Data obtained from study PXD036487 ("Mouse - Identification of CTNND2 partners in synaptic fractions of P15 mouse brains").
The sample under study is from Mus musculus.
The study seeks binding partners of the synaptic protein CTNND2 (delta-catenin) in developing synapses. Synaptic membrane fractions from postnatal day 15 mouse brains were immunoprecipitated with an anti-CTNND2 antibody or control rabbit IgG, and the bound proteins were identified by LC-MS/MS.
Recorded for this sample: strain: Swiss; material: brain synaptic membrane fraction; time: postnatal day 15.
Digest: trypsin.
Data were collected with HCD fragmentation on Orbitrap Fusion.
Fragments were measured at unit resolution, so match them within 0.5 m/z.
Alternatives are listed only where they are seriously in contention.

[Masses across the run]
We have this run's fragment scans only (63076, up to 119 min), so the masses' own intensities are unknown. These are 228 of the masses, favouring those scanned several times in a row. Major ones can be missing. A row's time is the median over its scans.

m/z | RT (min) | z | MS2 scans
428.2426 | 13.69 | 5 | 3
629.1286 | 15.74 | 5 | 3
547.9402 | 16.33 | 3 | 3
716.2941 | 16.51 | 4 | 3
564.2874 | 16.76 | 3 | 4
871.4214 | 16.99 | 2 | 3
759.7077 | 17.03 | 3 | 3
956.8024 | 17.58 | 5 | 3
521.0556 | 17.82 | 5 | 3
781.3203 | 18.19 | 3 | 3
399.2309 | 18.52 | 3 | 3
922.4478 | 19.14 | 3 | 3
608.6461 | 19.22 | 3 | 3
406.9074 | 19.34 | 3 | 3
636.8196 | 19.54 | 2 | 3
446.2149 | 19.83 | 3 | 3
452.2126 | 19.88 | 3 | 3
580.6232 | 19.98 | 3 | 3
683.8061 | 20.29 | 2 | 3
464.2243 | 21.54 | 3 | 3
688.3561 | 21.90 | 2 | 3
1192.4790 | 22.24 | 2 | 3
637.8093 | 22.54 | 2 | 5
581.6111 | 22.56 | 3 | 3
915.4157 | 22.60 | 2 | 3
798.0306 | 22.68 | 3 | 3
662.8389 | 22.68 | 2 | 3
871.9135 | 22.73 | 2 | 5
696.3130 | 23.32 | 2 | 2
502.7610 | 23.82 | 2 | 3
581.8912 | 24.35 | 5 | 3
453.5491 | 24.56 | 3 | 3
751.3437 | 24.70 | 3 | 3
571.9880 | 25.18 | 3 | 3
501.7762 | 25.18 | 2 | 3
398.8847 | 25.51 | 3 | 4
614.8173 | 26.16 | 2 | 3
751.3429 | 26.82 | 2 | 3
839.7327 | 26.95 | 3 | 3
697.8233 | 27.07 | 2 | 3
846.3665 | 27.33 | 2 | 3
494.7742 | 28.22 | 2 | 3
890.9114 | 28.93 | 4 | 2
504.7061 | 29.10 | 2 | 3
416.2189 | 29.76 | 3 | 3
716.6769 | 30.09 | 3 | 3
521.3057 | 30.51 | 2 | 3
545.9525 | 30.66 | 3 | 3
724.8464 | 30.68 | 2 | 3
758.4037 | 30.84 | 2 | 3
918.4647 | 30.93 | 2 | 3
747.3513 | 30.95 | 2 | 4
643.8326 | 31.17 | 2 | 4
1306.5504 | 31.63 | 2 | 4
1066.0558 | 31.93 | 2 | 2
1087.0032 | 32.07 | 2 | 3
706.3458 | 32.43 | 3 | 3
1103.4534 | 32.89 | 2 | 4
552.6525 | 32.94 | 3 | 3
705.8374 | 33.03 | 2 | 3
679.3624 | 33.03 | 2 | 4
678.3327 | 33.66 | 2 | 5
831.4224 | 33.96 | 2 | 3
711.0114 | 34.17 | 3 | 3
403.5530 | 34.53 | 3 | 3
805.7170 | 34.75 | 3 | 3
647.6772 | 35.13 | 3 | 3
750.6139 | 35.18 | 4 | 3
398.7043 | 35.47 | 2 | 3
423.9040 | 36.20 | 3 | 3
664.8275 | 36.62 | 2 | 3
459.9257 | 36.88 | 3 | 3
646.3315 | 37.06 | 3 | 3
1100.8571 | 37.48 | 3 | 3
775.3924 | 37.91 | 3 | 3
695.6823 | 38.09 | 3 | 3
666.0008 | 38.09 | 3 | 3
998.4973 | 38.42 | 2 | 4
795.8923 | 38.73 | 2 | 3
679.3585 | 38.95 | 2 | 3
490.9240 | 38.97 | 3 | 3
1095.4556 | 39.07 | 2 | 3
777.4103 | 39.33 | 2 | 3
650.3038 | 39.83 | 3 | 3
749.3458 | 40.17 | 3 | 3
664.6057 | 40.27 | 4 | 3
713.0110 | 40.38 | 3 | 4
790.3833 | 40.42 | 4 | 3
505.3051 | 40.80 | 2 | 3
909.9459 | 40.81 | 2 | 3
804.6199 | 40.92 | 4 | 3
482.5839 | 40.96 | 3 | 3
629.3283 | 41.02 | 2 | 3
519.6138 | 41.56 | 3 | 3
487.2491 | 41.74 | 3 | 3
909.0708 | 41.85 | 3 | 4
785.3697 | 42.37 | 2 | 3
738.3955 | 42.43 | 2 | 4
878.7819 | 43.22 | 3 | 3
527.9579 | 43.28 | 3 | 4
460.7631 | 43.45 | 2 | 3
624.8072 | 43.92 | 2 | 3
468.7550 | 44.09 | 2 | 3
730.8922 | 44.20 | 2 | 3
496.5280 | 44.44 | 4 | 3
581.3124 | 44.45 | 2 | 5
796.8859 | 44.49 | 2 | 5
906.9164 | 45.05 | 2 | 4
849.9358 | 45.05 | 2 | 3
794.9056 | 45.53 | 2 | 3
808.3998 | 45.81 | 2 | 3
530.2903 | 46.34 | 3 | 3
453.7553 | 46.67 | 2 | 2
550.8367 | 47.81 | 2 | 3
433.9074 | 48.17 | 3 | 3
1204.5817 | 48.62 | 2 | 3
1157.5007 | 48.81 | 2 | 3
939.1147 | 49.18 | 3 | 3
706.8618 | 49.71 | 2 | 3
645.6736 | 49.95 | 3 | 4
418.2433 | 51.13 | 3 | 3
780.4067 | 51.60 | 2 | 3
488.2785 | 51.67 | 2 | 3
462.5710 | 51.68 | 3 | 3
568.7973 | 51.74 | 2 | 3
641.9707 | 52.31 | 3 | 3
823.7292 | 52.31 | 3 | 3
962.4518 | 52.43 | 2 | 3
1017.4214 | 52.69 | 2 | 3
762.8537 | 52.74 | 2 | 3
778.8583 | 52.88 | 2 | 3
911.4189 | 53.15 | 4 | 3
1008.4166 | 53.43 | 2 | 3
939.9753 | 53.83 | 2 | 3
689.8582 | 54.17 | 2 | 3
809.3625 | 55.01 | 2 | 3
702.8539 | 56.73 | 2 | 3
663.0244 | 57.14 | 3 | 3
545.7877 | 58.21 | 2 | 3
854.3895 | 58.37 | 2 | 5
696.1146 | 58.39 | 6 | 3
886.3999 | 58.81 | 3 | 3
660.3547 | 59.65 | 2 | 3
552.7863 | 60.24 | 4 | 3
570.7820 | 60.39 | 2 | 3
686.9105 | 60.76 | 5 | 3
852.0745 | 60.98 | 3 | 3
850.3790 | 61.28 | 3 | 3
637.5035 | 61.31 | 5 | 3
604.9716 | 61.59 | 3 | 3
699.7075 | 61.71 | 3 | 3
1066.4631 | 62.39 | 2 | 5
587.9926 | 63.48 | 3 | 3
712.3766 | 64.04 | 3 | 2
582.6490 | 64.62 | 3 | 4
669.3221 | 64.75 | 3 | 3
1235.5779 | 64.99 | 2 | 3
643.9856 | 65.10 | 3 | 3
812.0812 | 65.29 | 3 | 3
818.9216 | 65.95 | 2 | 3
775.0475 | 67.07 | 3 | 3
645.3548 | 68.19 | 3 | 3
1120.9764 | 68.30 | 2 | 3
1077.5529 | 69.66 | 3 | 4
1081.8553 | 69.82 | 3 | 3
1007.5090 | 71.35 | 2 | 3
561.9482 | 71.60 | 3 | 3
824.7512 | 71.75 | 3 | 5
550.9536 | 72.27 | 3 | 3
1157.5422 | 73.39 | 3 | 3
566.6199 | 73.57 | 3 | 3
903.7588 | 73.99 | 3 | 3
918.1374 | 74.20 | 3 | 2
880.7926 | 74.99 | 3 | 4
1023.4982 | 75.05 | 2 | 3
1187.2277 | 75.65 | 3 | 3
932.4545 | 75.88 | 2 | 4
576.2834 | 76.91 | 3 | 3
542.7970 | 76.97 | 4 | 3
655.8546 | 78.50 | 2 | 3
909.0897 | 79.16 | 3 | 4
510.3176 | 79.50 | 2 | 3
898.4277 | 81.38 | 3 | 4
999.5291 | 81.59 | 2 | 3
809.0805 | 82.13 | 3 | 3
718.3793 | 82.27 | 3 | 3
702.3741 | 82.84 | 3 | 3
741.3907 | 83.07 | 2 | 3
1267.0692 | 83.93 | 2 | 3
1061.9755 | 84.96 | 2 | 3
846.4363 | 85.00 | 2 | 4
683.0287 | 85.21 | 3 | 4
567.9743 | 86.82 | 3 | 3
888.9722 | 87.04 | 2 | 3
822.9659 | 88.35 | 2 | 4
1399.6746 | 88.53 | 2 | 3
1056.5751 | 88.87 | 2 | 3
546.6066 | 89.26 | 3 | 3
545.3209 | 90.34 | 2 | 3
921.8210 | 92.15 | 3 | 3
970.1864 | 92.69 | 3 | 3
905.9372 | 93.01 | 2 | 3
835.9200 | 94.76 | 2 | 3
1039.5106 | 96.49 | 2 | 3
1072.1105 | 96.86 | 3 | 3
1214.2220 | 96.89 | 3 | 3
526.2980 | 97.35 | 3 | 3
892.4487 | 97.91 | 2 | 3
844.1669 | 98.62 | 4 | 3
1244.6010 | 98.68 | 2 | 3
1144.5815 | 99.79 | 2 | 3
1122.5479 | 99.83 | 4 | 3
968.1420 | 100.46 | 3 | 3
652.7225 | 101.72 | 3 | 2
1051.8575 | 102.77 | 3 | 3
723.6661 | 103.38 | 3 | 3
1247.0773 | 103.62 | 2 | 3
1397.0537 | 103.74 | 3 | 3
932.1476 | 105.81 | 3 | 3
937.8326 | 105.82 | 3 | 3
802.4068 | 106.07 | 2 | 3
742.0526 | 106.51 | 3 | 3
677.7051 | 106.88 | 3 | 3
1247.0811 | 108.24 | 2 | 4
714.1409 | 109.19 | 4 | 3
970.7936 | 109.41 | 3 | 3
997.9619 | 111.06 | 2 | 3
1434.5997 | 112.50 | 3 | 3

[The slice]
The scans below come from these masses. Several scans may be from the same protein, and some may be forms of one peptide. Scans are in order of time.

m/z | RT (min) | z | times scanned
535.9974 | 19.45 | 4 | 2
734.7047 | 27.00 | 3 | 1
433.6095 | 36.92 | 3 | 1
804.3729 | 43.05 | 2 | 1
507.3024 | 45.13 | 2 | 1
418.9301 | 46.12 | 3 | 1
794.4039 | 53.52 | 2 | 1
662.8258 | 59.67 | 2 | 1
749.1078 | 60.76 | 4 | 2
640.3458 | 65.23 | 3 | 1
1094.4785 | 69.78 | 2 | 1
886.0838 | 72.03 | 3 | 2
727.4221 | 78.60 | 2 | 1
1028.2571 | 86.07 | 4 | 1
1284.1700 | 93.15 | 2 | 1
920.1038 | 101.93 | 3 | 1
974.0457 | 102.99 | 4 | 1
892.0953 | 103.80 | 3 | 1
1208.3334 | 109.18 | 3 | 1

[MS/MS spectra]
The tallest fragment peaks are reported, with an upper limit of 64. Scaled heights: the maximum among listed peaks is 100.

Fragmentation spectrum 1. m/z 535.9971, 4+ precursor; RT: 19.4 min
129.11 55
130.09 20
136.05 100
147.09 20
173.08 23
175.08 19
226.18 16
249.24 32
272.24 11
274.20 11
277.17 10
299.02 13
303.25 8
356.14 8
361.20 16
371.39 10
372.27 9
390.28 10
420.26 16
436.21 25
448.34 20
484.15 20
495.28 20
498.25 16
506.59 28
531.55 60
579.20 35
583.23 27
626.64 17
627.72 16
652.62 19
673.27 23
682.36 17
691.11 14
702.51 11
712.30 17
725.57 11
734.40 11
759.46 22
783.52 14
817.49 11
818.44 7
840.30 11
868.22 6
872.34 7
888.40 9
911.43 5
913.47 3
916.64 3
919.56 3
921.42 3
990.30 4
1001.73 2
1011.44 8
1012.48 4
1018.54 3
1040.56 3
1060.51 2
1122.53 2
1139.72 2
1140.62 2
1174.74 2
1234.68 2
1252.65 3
Ions assigned: 129.11: y1-18, 136.05: imm(Y), 147.09: y1, 420.26: y4, 506.59: y9^2 or y13^3, 531.55: prec-18^4, 579.20: y15^3, 583.23: y5, 626.64: y11^2, 691.11: y12^2, 712.30: y6, 759.46: y13^2, 840.30: y7, 868.22: y15^2, 872.34: b8-17, 1011.44: y9, 1012.48: y9+i, 1122.53: y10-17, 1139.72: y10, 1234.68: y11-18, 1252.65: y11
Rank 1: QGGYSMHQLQGNKEYGSEK
Assignment confidence: very strong

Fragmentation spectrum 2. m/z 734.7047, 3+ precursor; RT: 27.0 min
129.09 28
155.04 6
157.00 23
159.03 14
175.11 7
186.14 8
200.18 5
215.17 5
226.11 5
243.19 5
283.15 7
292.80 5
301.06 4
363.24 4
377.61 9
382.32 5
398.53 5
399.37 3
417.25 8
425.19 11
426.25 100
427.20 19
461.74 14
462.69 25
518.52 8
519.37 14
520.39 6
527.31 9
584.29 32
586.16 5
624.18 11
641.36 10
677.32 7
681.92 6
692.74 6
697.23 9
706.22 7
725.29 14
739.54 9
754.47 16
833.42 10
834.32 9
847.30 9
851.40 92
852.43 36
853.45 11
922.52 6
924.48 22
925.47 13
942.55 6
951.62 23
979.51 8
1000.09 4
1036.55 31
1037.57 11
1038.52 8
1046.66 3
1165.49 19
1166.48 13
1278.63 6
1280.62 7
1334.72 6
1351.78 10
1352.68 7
Ions assigned: 155.04: b2-18, 175.11: y1, 283.15: b3-18, 292.80: y6^2, 301.06: b3, 363.24: b7^2, 377.61: y8^2, 426.25: y9^2, 461.74: y10^2, 462.69: b9^2, 527.31: y5, 584.29: y6, 624.18: b20^3, 697.23: y7, 725.29: b7, 739.54: y16^2, 754.47: y8, 833.42: y9-18, 851.40: y9, 852.43: y9+i, 922.52: y10, 924.48: b9, 925.47: b9+i, 942.55: y20-18^2, 951.62: y20^2, 979.51: y11, 1036.55: y12, 1165.49: y13, 1166.48: y13+i, 1278.63: y14, 1280.62: b13, 1334.72: b14-17, 1351.78: b14, 1352.68: b14+i
Rank 1: DGKPQAQAQLEGGAPGLGGHGTR
Assignment confidence: very strong

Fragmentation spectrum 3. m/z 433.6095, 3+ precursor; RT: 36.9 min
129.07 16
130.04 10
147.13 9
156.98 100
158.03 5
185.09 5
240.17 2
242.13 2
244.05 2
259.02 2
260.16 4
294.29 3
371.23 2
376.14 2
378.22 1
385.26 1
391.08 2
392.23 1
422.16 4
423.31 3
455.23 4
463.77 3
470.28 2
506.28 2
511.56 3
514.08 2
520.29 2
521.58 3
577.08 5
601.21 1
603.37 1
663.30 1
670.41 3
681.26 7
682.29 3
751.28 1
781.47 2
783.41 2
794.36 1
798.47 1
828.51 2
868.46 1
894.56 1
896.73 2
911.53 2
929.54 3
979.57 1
Ions assigned: 129.07: b2^2 or y1-18, 147.13: y1, 240.17: b2-17, 242.13: y2-18, 260.16: y2, 463.77: b8^2, 470.28: y4-18, 520.29: b9^2, 929.54: y8
Rank 1: KQLTALRDLIK
Assignment confidence: very strong

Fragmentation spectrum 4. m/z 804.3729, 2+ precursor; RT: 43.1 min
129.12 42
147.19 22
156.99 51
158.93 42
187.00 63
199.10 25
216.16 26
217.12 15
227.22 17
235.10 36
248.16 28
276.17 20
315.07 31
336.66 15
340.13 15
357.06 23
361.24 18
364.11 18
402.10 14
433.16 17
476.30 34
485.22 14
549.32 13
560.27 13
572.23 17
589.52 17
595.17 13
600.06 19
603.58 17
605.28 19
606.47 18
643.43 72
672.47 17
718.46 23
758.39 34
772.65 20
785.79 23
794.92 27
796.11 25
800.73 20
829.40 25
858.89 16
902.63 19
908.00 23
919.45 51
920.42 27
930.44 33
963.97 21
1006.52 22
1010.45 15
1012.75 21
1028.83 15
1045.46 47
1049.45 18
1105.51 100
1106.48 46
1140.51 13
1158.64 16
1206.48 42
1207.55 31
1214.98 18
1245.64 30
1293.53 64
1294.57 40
Ions assigned: 129.12: y1-18, 147.19: y1, 158.93: a2, 187.00: b2, 248.16: y2, 315.07: b3, 361.24: y3, 402.10: b4, 476.30: y4, 485.22: b5-18, 560.27: b6, 605.28: y5, 718.46: y6, 919.45: y8, 920.42: y8+i, 1105.51: y10, 1106.48: y10+i, 1206.48: y11, 1207.55: y11+i, 1293.53: y12, 1294.57: y12+i
Rank 1: GEQSTGENSLEDLTK
Assignment confidence: very strong

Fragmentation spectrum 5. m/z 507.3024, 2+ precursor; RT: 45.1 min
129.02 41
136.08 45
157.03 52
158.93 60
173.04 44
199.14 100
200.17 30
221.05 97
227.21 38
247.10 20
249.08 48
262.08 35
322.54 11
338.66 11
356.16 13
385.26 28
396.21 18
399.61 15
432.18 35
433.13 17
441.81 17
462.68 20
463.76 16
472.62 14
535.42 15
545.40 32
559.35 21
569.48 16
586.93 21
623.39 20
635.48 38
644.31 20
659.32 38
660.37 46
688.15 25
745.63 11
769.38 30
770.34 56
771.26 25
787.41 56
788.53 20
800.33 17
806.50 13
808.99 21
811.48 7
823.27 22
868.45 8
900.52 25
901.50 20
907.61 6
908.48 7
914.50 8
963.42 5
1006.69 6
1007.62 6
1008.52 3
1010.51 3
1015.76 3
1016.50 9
Ions assigned: 129.02: y1-18, 199.14: a2, 227.21: b2, 262.08: y2, 432.18: y4, 545.40: y5, 659.32: y6, 769.38: y7-18, 787.41: y7, 788.53: y7+i, 900.52: y8
Rank 1: LLQNIGIDK
Assignment confidence: very strong

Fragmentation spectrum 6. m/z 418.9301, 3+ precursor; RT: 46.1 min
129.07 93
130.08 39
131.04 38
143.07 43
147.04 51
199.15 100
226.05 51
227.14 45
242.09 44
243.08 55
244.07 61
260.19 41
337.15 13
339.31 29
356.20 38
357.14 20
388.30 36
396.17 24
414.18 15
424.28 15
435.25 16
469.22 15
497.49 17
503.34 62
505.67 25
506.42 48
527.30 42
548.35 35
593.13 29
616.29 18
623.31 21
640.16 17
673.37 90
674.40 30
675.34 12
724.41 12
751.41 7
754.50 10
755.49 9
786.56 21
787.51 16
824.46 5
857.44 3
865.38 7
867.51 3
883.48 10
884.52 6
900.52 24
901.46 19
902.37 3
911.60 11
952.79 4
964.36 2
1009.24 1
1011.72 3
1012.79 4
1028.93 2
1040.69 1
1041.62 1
Relative to scan 5, the neutral mass is about 241.18 Da heavier. Moved by the same mass: scan 5's y2 to 503.34 (y4 here), y4 to 673.37 (y6 here), y5 to 786.56 (y7 here), y6 to 900.52 (y8 here).
Ions assigned: 129.07: y1-18, 147.04: y1, 199.15: a2, 242.09: y2-18, 260.19: y2, 337.15: y6^2 or b3-18, 388.30: y3, 469.22: b4, 503.34: y4, 616.29: y5, 673.37: y6, 674.40: y6+i, 786.56: y7, 867.51: b8, 883.48: y8-17, 884.52: y8-17+i, 900.52: y8
Rank 1: LLQNIGIDKIK
Assignment confidence: very strong

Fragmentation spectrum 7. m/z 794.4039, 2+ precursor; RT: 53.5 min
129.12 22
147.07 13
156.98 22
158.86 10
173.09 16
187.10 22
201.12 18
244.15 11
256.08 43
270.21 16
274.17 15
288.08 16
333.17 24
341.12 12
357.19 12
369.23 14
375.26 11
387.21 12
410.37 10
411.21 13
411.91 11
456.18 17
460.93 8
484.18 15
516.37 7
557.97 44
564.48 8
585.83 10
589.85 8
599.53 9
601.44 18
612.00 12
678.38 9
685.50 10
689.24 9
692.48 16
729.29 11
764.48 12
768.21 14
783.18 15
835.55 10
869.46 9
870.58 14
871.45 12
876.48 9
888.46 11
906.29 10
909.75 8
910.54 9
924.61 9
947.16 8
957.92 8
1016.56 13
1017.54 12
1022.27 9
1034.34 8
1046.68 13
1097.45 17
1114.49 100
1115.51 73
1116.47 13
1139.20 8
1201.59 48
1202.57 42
Ions assigned: 129.12: y1-18, 147.07: y1, 187.10: b2, 256.08: b3-18, 274.17: b3, 333.17: y2, 369.23: b4-18, 387.21: b4, 456.18: b5-18, 557.97: y9^2, 601.44: y10^2, 888.46: y7, 1017.54: y8, 1114.49: y9, 1115.51: y9+i, 1201.59: y10, 1202.57: y10+i
Rank 1: VSSLSPEQEQGLWK
Assignment confidence: very strong

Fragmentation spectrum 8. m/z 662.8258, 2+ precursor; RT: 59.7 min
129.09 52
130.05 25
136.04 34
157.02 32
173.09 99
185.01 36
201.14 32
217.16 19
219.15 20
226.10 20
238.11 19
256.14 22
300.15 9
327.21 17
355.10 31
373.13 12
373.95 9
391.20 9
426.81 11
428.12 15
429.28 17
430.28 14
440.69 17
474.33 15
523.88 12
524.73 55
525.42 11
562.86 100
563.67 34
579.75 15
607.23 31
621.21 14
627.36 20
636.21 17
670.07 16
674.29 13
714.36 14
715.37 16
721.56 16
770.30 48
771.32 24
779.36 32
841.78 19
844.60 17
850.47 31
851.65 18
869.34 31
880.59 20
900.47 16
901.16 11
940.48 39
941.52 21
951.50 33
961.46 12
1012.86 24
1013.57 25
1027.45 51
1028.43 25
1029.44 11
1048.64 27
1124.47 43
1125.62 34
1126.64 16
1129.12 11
Ions assigned: 129.09: y1-18, 136.04: imm(Y), 173.09: a2, 201.14: b2, 373.13: y3-18, 391.20: y3, 428.12: a5, 562.86: y10^2, 607.23: y5, 770.30: y6, 771.32: y6+i, 869.34: y7, 940.48: y8, 941.52: y8+i, 1027.45: y9, 1028.43: y9+i, 1124.47: y10, 1125.62: y10+i
Rank 1: SLPSAVYCIEDK
Assignment confidence: very strong

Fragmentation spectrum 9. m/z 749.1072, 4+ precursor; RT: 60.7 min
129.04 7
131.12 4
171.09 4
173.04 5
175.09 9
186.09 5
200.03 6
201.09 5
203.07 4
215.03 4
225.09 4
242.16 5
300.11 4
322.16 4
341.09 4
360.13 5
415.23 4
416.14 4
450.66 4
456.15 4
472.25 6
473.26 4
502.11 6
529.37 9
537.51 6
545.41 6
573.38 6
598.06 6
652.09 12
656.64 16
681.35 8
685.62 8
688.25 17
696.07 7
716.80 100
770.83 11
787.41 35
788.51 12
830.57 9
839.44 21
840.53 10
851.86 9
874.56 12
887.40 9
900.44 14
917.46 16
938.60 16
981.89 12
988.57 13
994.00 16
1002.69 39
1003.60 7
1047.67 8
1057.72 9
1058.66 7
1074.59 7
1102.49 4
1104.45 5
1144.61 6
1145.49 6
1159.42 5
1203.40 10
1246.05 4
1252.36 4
Ions assigned: 129.04: a1, 175.09: y1, 360.13: y3, 450.66: b8^2, 502.11: b4, 688.25: b6, 787.41: b7, 788.51: b7+i, 830.57: y16-18^2, 839.44: y16^2, 874.56: y25^3 or b16^2, 887.40: y8, 900.44: b8, 981.89: y19^2, 1047.67: y20^2, 1144.61: y11, 1203.40: b11
Rank 1: RTDEDAVLMDGLTESDTASVNENGLGKR
Assignment confidence: very strong

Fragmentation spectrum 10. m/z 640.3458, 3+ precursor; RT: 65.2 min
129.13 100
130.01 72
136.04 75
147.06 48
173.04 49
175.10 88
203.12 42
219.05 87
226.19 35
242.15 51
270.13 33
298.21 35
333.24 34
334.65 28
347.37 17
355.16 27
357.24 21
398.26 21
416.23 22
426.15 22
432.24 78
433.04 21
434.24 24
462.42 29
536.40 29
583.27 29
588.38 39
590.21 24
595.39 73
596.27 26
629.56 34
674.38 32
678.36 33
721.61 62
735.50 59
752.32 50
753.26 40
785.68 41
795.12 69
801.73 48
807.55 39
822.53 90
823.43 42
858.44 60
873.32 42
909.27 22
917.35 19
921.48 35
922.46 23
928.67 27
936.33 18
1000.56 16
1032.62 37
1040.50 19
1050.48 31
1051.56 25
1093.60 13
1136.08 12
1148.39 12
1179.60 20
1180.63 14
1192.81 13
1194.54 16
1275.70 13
Ions assigned: 136.04: imm(Y), 147.06: a2, 175.10: y1 or b2, 270.13: b3-18, 298.21: y5^2, 333.24: y3, 398.26: b4-18, 416.23: b4, 432.24: y4, 433.04: y4+i, 590.21: y11^2, 595.39: y5, 596.27: y5+i, 752.32: y14^2, 822.53: y8, 823.43: y8+i, 873.32: y16^2 or b17^2, 921.48: y9, 922.46: y9+i, 1050.48: y10, 1051.56: y10+i, 1275.70: y12
Rank 1: SSLQLDPKEVGGLYVASR
Assignment confidence: very strong

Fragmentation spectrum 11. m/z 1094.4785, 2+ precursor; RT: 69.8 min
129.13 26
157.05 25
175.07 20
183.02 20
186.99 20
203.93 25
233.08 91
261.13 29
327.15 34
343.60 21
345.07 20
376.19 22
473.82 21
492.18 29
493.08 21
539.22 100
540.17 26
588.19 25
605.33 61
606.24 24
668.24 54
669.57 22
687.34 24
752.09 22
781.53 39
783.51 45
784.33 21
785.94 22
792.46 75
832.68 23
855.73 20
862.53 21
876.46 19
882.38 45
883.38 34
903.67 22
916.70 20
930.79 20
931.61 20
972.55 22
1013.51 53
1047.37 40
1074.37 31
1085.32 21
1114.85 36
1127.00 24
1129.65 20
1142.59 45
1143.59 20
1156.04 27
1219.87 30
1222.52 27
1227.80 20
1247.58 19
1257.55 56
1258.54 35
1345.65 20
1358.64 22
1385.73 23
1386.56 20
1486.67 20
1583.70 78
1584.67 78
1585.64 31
Ions assigned: 157.05: y1-18, 175.07: y1, 233.08: a2, 261.13: b2, 376.19: b3, 539.22: y5, 540.17: y5+i, 588.19: b5-17, 605.33: b5, 606.24: b5+i, 668.24: y6, 781.53: y7, 792.46: y14^2, 882.38: y8, 931.61: b8, 1013.51: y9, 1085.32: prec-18^2, 1142.59: y10, 1143.59: y10+i, 1257.55: y11, 1258.54: y11+i, 1385.73: y12, 1386.56: y12+i, 1486.67: y13, 1583.70: y14, 1584.67: y14+i
Rank 1: IFDNDPTQDEMTLEGGSYR
Assignment confidence: very strong

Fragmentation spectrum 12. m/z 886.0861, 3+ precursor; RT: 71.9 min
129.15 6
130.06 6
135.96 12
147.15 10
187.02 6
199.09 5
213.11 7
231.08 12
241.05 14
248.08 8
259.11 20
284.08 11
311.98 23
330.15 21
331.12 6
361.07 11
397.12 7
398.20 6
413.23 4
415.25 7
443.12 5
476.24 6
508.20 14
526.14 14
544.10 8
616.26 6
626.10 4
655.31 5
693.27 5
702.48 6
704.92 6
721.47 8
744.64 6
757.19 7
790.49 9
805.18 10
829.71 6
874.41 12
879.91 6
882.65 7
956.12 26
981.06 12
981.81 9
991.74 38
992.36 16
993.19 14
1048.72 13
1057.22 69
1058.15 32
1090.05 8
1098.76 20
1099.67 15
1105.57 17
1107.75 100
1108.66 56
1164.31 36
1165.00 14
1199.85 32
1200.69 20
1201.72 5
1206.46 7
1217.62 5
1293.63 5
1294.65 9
Compared with scan 4, this peptide measures about 1048.51 Da heavier. Shared peaks include scan 4's y1, y2, y3, y4, y10, y11 and y12.
Ions assigned: 129.15: y1-18, 147.15: y1, 231.08: a2 or y2-17, 241.05: b2-18, 248.08: y2, 259.11: b2, 330.15: b3, 361.07: y3, 415.25: a4, 443.12: b4, 476.24: y4, 526.14: b5-18, 544.10: b5, 702.48: y13-18^2, 882.65: y16^2, 956.12: y17^2, 991.74: y18^2, 1048.72: y9 or y19-17^2, 1057.22: y19^2, 1098.76: y20-18^2, 1105.57: y10, 1107.75: y20^2, 1164.31: y21^2, 1199.85: y22^2, 1206.46: y11, 1217.62: b11-18, 1293.63: y12
Rank 1: EEALTMAFRGEQSTGENSLEDLTK
Assignment confidence: very strong

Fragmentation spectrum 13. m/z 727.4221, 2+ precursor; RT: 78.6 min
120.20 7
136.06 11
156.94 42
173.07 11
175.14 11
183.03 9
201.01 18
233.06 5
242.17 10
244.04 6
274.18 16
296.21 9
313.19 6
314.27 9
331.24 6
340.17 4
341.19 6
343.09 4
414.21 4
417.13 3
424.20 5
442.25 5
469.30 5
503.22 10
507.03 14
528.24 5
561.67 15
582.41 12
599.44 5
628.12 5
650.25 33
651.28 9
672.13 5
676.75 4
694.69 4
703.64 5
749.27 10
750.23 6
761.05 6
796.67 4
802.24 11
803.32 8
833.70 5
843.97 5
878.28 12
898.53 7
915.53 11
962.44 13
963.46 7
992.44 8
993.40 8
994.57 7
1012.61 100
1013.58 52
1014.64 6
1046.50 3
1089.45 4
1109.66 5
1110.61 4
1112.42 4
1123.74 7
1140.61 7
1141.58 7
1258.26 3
Ions assigned: 156.94: y1-18, 173.07: a2, 175.14: y1, 183.03: b2-18, 201.01: b2, 296.21: b3-18, 314.27: b3, 414.21: a4, 424.20: b4-18, 442.25: b4, 507.03: y9^2, 802.24: y7, 898.53: y8-17, 915.53: y8, 1012.61: y9, 1013.58: y9+i, 1123.74: y10-17, 1140.61: y10
Rank 1: EALQPLSSLQVLR
Assignment confidence: very strong

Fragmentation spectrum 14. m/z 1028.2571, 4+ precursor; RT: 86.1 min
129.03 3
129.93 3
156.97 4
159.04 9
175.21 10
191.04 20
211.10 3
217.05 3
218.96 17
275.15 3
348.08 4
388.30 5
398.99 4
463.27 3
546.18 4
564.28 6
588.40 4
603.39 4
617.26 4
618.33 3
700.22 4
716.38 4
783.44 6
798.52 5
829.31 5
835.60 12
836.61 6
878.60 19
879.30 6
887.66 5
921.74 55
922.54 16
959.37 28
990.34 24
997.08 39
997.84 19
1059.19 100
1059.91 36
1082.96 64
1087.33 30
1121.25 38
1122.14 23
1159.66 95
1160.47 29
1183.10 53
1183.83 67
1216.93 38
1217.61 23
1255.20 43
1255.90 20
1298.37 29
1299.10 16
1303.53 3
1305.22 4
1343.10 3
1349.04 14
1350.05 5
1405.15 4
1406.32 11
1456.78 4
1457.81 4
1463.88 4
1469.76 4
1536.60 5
Ions assigned: none
Rank 1: not identified

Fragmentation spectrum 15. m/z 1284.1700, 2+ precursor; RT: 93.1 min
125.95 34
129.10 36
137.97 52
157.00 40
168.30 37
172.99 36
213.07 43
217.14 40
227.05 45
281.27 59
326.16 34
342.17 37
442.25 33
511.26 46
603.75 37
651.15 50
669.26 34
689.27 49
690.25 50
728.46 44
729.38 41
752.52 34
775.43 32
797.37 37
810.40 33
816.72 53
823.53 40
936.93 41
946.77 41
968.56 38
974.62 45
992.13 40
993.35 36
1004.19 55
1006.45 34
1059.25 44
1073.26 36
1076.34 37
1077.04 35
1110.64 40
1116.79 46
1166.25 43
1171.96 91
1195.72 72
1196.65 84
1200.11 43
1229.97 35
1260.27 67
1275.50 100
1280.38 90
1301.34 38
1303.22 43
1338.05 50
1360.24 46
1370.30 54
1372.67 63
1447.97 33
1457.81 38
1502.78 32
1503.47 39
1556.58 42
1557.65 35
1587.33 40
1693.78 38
Ions assigned: 129.10: y1-18, 213.07: b2, 326.16: b3, 690.25: y7, 810.40: b9, 968.56: y9, 1195.72: b13, 1275.50: prec-18^2, 1301.34: y12, 1372.67: y13, 1557.65: y15
Rank 1: VLILGSGGLSIGQAGEFDYSGSQAIK
Assignment confidence: strong

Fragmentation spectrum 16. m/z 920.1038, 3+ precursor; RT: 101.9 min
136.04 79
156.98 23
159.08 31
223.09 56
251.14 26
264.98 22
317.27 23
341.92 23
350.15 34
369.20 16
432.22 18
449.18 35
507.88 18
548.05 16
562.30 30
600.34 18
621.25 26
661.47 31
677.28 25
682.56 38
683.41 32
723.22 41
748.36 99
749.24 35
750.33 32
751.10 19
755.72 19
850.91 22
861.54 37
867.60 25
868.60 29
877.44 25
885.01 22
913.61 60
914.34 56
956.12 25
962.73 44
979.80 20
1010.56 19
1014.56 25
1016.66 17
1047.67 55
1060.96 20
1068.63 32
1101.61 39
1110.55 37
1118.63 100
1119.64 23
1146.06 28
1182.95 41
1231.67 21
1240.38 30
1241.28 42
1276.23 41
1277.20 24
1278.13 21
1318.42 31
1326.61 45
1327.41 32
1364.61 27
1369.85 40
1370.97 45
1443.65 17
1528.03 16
Ions assigned: 136.04: imm(Y), 159.08: imm(W), 264.98: b2, 432.22: y4-17, 449.18: y4, 562.30: y5, 661.47: y6, 677.28: b5, 682.56: b11^2, 748.36: b6 or y7, 861.54: y8, 877.44: b7, 914.34: prec-18^3, 1047.67: y9, 1101.61: y10-17, 1118.63: y10, 1119.64: y10+i, 1231.67: y11, 1364.61: b11
Rank 1: TYHFQAEDEQDYIAWISVLTNSK
Assignment confidence: very strong

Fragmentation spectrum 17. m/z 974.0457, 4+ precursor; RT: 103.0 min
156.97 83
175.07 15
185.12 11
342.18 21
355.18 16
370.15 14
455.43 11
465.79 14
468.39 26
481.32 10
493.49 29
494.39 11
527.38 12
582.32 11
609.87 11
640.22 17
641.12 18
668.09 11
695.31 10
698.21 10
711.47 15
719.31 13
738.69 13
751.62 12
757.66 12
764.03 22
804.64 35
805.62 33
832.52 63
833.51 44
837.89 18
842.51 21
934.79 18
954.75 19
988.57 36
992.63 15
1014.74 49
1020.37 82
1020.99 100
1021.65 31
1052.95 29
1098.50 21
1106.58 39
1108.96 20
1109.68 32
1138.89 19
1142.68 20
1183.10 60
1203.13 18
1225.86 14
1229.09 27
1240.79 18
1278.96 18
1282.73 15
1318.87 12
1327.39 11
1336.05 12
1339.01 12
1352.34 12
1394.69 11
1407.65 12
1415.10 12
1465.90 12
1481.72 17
Ions assigned: 156.97: y1-18, 175.07: y1, 185.12: b3^2, 342.18: y3-17, 468.39: b4, 640.22: y6, 711.47: y7, 719.31: b7, 738.69: y14^2, 764.03: b15^2, 832.52: b8, 837.89: b16^2, 1020.99: y29^3, 1109.68: y21^2, 1183.10: y22^2, 1225.86: y12, 1339.01: y13, 1481.72: y28^2 or b28-18^2
Rank 1: LRVVPPGIPPGTQTLFLQDN(+0.98)SIAHLEQGSLAPLAALR via the M+2 peak
Assignment confidence: weak
Next best: LRVVPPGIPPGTQTLFLQ(+0.98)DNSIAHLEQGSLAPLAALR via the M+2 peak (very weak); LRVVPPGIPPGTQTLFLQDNSIAHLEQGSLAPLAALR via the M+3 peak (very weak); LRVVPPGIPPGTQ(+0.98)TLFLQDNSIAHLEQGSLAPLAALR via the M+2 peak (very weak)

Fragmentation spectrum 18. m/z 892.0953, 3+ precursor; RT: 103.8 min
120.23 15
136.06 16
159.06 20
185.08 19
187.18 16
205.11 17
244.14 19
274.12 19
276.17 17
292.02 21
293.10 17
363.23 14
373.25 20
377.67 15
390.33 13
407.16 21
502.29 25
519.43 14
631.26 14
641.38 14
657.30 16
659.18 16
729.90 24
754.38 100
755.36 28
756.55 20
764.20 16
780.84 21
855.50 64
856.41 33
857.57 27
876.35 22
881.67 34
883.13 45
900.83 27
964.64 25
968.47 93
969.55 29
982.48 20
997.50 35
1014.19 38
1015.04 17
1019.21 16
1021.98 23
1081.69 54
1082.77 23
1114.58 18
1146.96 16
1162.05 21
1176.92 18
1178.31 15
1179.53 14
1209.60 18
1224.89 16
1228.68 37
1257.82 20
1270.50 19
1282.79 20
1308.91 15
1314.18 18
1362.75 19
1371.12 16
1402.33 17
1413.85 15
Ions assigned: 136.06: imm(Y), 205.11: b2, 274.12: b3-18, 276.17: y2, 292.02: b3, 363.23: a4, 373.25: b4-18, 377.67: y6^2, 407.16: y3, 502.29: y4-18 or b5-17, 631.26: b11^2 or b6-17, 657.30: y5, 754.38: y6, 755.36: y6+i, 780.84: y13^2, 855.50: y7, 856.41: y7+i, 968.47: y8, 969.55: y8+i, 1014.19: y17^2, 1081.69: y9, 1082.77: y9+i, 1228.68: y10, 1413.85: y12
Rank 1: FGSVQEYEACFGQFILTPHIMTR
Assignment confidence: very strong

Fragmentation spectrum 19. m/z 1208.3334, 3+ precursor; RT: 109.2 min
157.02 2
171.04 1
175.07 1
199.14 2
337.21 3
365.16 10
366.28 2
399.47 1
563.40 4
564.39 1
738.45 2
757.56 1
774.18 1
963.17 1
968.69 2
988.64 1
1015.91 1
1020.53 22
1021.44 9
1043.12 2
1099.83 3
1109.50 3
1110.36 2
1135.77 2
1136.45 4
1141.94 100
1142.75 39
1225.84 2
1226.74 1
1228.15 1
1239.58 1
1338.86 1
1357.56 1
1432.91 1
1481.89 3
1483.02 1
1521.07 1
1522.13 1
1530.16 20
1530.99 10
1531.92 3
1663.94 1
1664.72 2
Ions assigned: 157.02: y1-18, 365.16: a4, 563.40: b6, 564.39: b6+i, 1020.53: y29^3, 1135.77: y33-18^3, 1141.94: y33^3 or b22^2, 1225.84: y12, 1226.74: y12+i, 1530.16: y29^2
Rank 1: VVPPGIPPGTQTLFLQDNSIAHLEQGSLAPLAALR via the M+2 peak
Assignment confidence: moderate
Next best: VVPPGIPPGTQTLFLQDN(+0.98)SIAHLEQGSLAPLAALR via the M+1 peak (very weak); VVPPGIPPGTQTLFLQ(+0.98)DNSIAHLEQGSLAPLAALR via the M+1 peak (very weak)

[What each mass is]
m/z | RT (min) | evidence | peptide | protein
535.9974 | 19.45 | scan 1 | QGGYSMHQLQGNKEYGSEK | Asap1
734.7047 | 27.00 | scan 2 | DGKPQAQAQLEGGAPGLGGHGTR | Lrrc24
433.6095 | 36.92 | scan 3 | KQLTALRDLIK | Asap1
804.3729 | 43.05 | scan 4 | GEQSTGENSLEDLTK | Asap1
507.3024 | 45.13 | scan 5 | LLQNIGIDK | Slc39a6
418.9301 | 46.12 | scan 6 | LLQNIGIDKIK | Slc39a6
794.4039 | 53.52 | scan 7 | VSSLSPEQEQGLWK | Fam76b
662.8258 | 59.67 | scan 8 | SLPSAVYCIEDK | Sart1
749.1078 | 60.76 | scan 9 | RTDEDAVLMDGLTESDTASVNENGLGKR | a variant or close relative of Fxr1
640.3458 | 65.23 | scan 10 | SSLQLDPKEVGGLYVASR | Asap1
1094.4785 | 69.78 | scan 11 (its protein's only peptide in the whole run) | IFDNDPTQDEMTLEGGSYR | Kalrn (or a close relative) (rests on one peptide)
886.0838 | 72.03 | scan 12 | EEALTMAFRGEQSTGENSLEDLTK | Asap1
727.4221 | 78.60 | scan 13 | EALQPLSSLQVLR | Lrrc24
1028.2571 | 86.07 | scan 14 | not assigned | -
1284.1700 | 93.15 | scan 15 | VLILGSGGLSIGQAGEFDYSGSQAIK | Cad
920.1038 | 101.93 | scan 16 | TYHFQAEDEQDYIAWISVLTNSK | Asap1
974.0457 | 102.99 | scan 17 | LRVVPPGIPPGTQTLFLQDN(+0.98)SIAHLEQGSLAPLAALR via the M+2 peak (uncertain) | Lrrc24
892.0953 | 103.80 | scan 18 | FGSVQEYEACFGQFILTPHIMTR | Cad
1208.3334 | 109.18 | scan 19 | VVPPGIPPGTQTLFLQDNSIAHLEQGSLAPLAALR via the M+2 peak (uncertain) | Lrrc24

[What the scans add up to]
- Scans 1, 3, 4, 10, 12 and 16: 6 peptides of Arf-GAP with SH3 domain, ANK repeat and PH domain-containing protein 1 (Asap1, Q9QWY8). These scans cover residues 284-312, 324-342 and 408-454 of its 1147 residues.
- Scans 2, 13, 17 and 19: 4 peptides of Leucine-rich repeat-containing protein 24 (Lrrc24, Q8BHA1). These scans cover residues 49-85, 196-208 and 309-331 of its 521 residues.
- Scans 5 and 6: 2 peptides of Zinc transporter ZIP6 (Slc39a6, Q8C145). These scans cover residues 79-89 of its 765 residues.
- Scans 15 and 18: 2 peptides of Multifunctional protein CAD (Cad, B2RQC6). These scans cover residues 396-421 and 2152-2174 of its 2225 residues.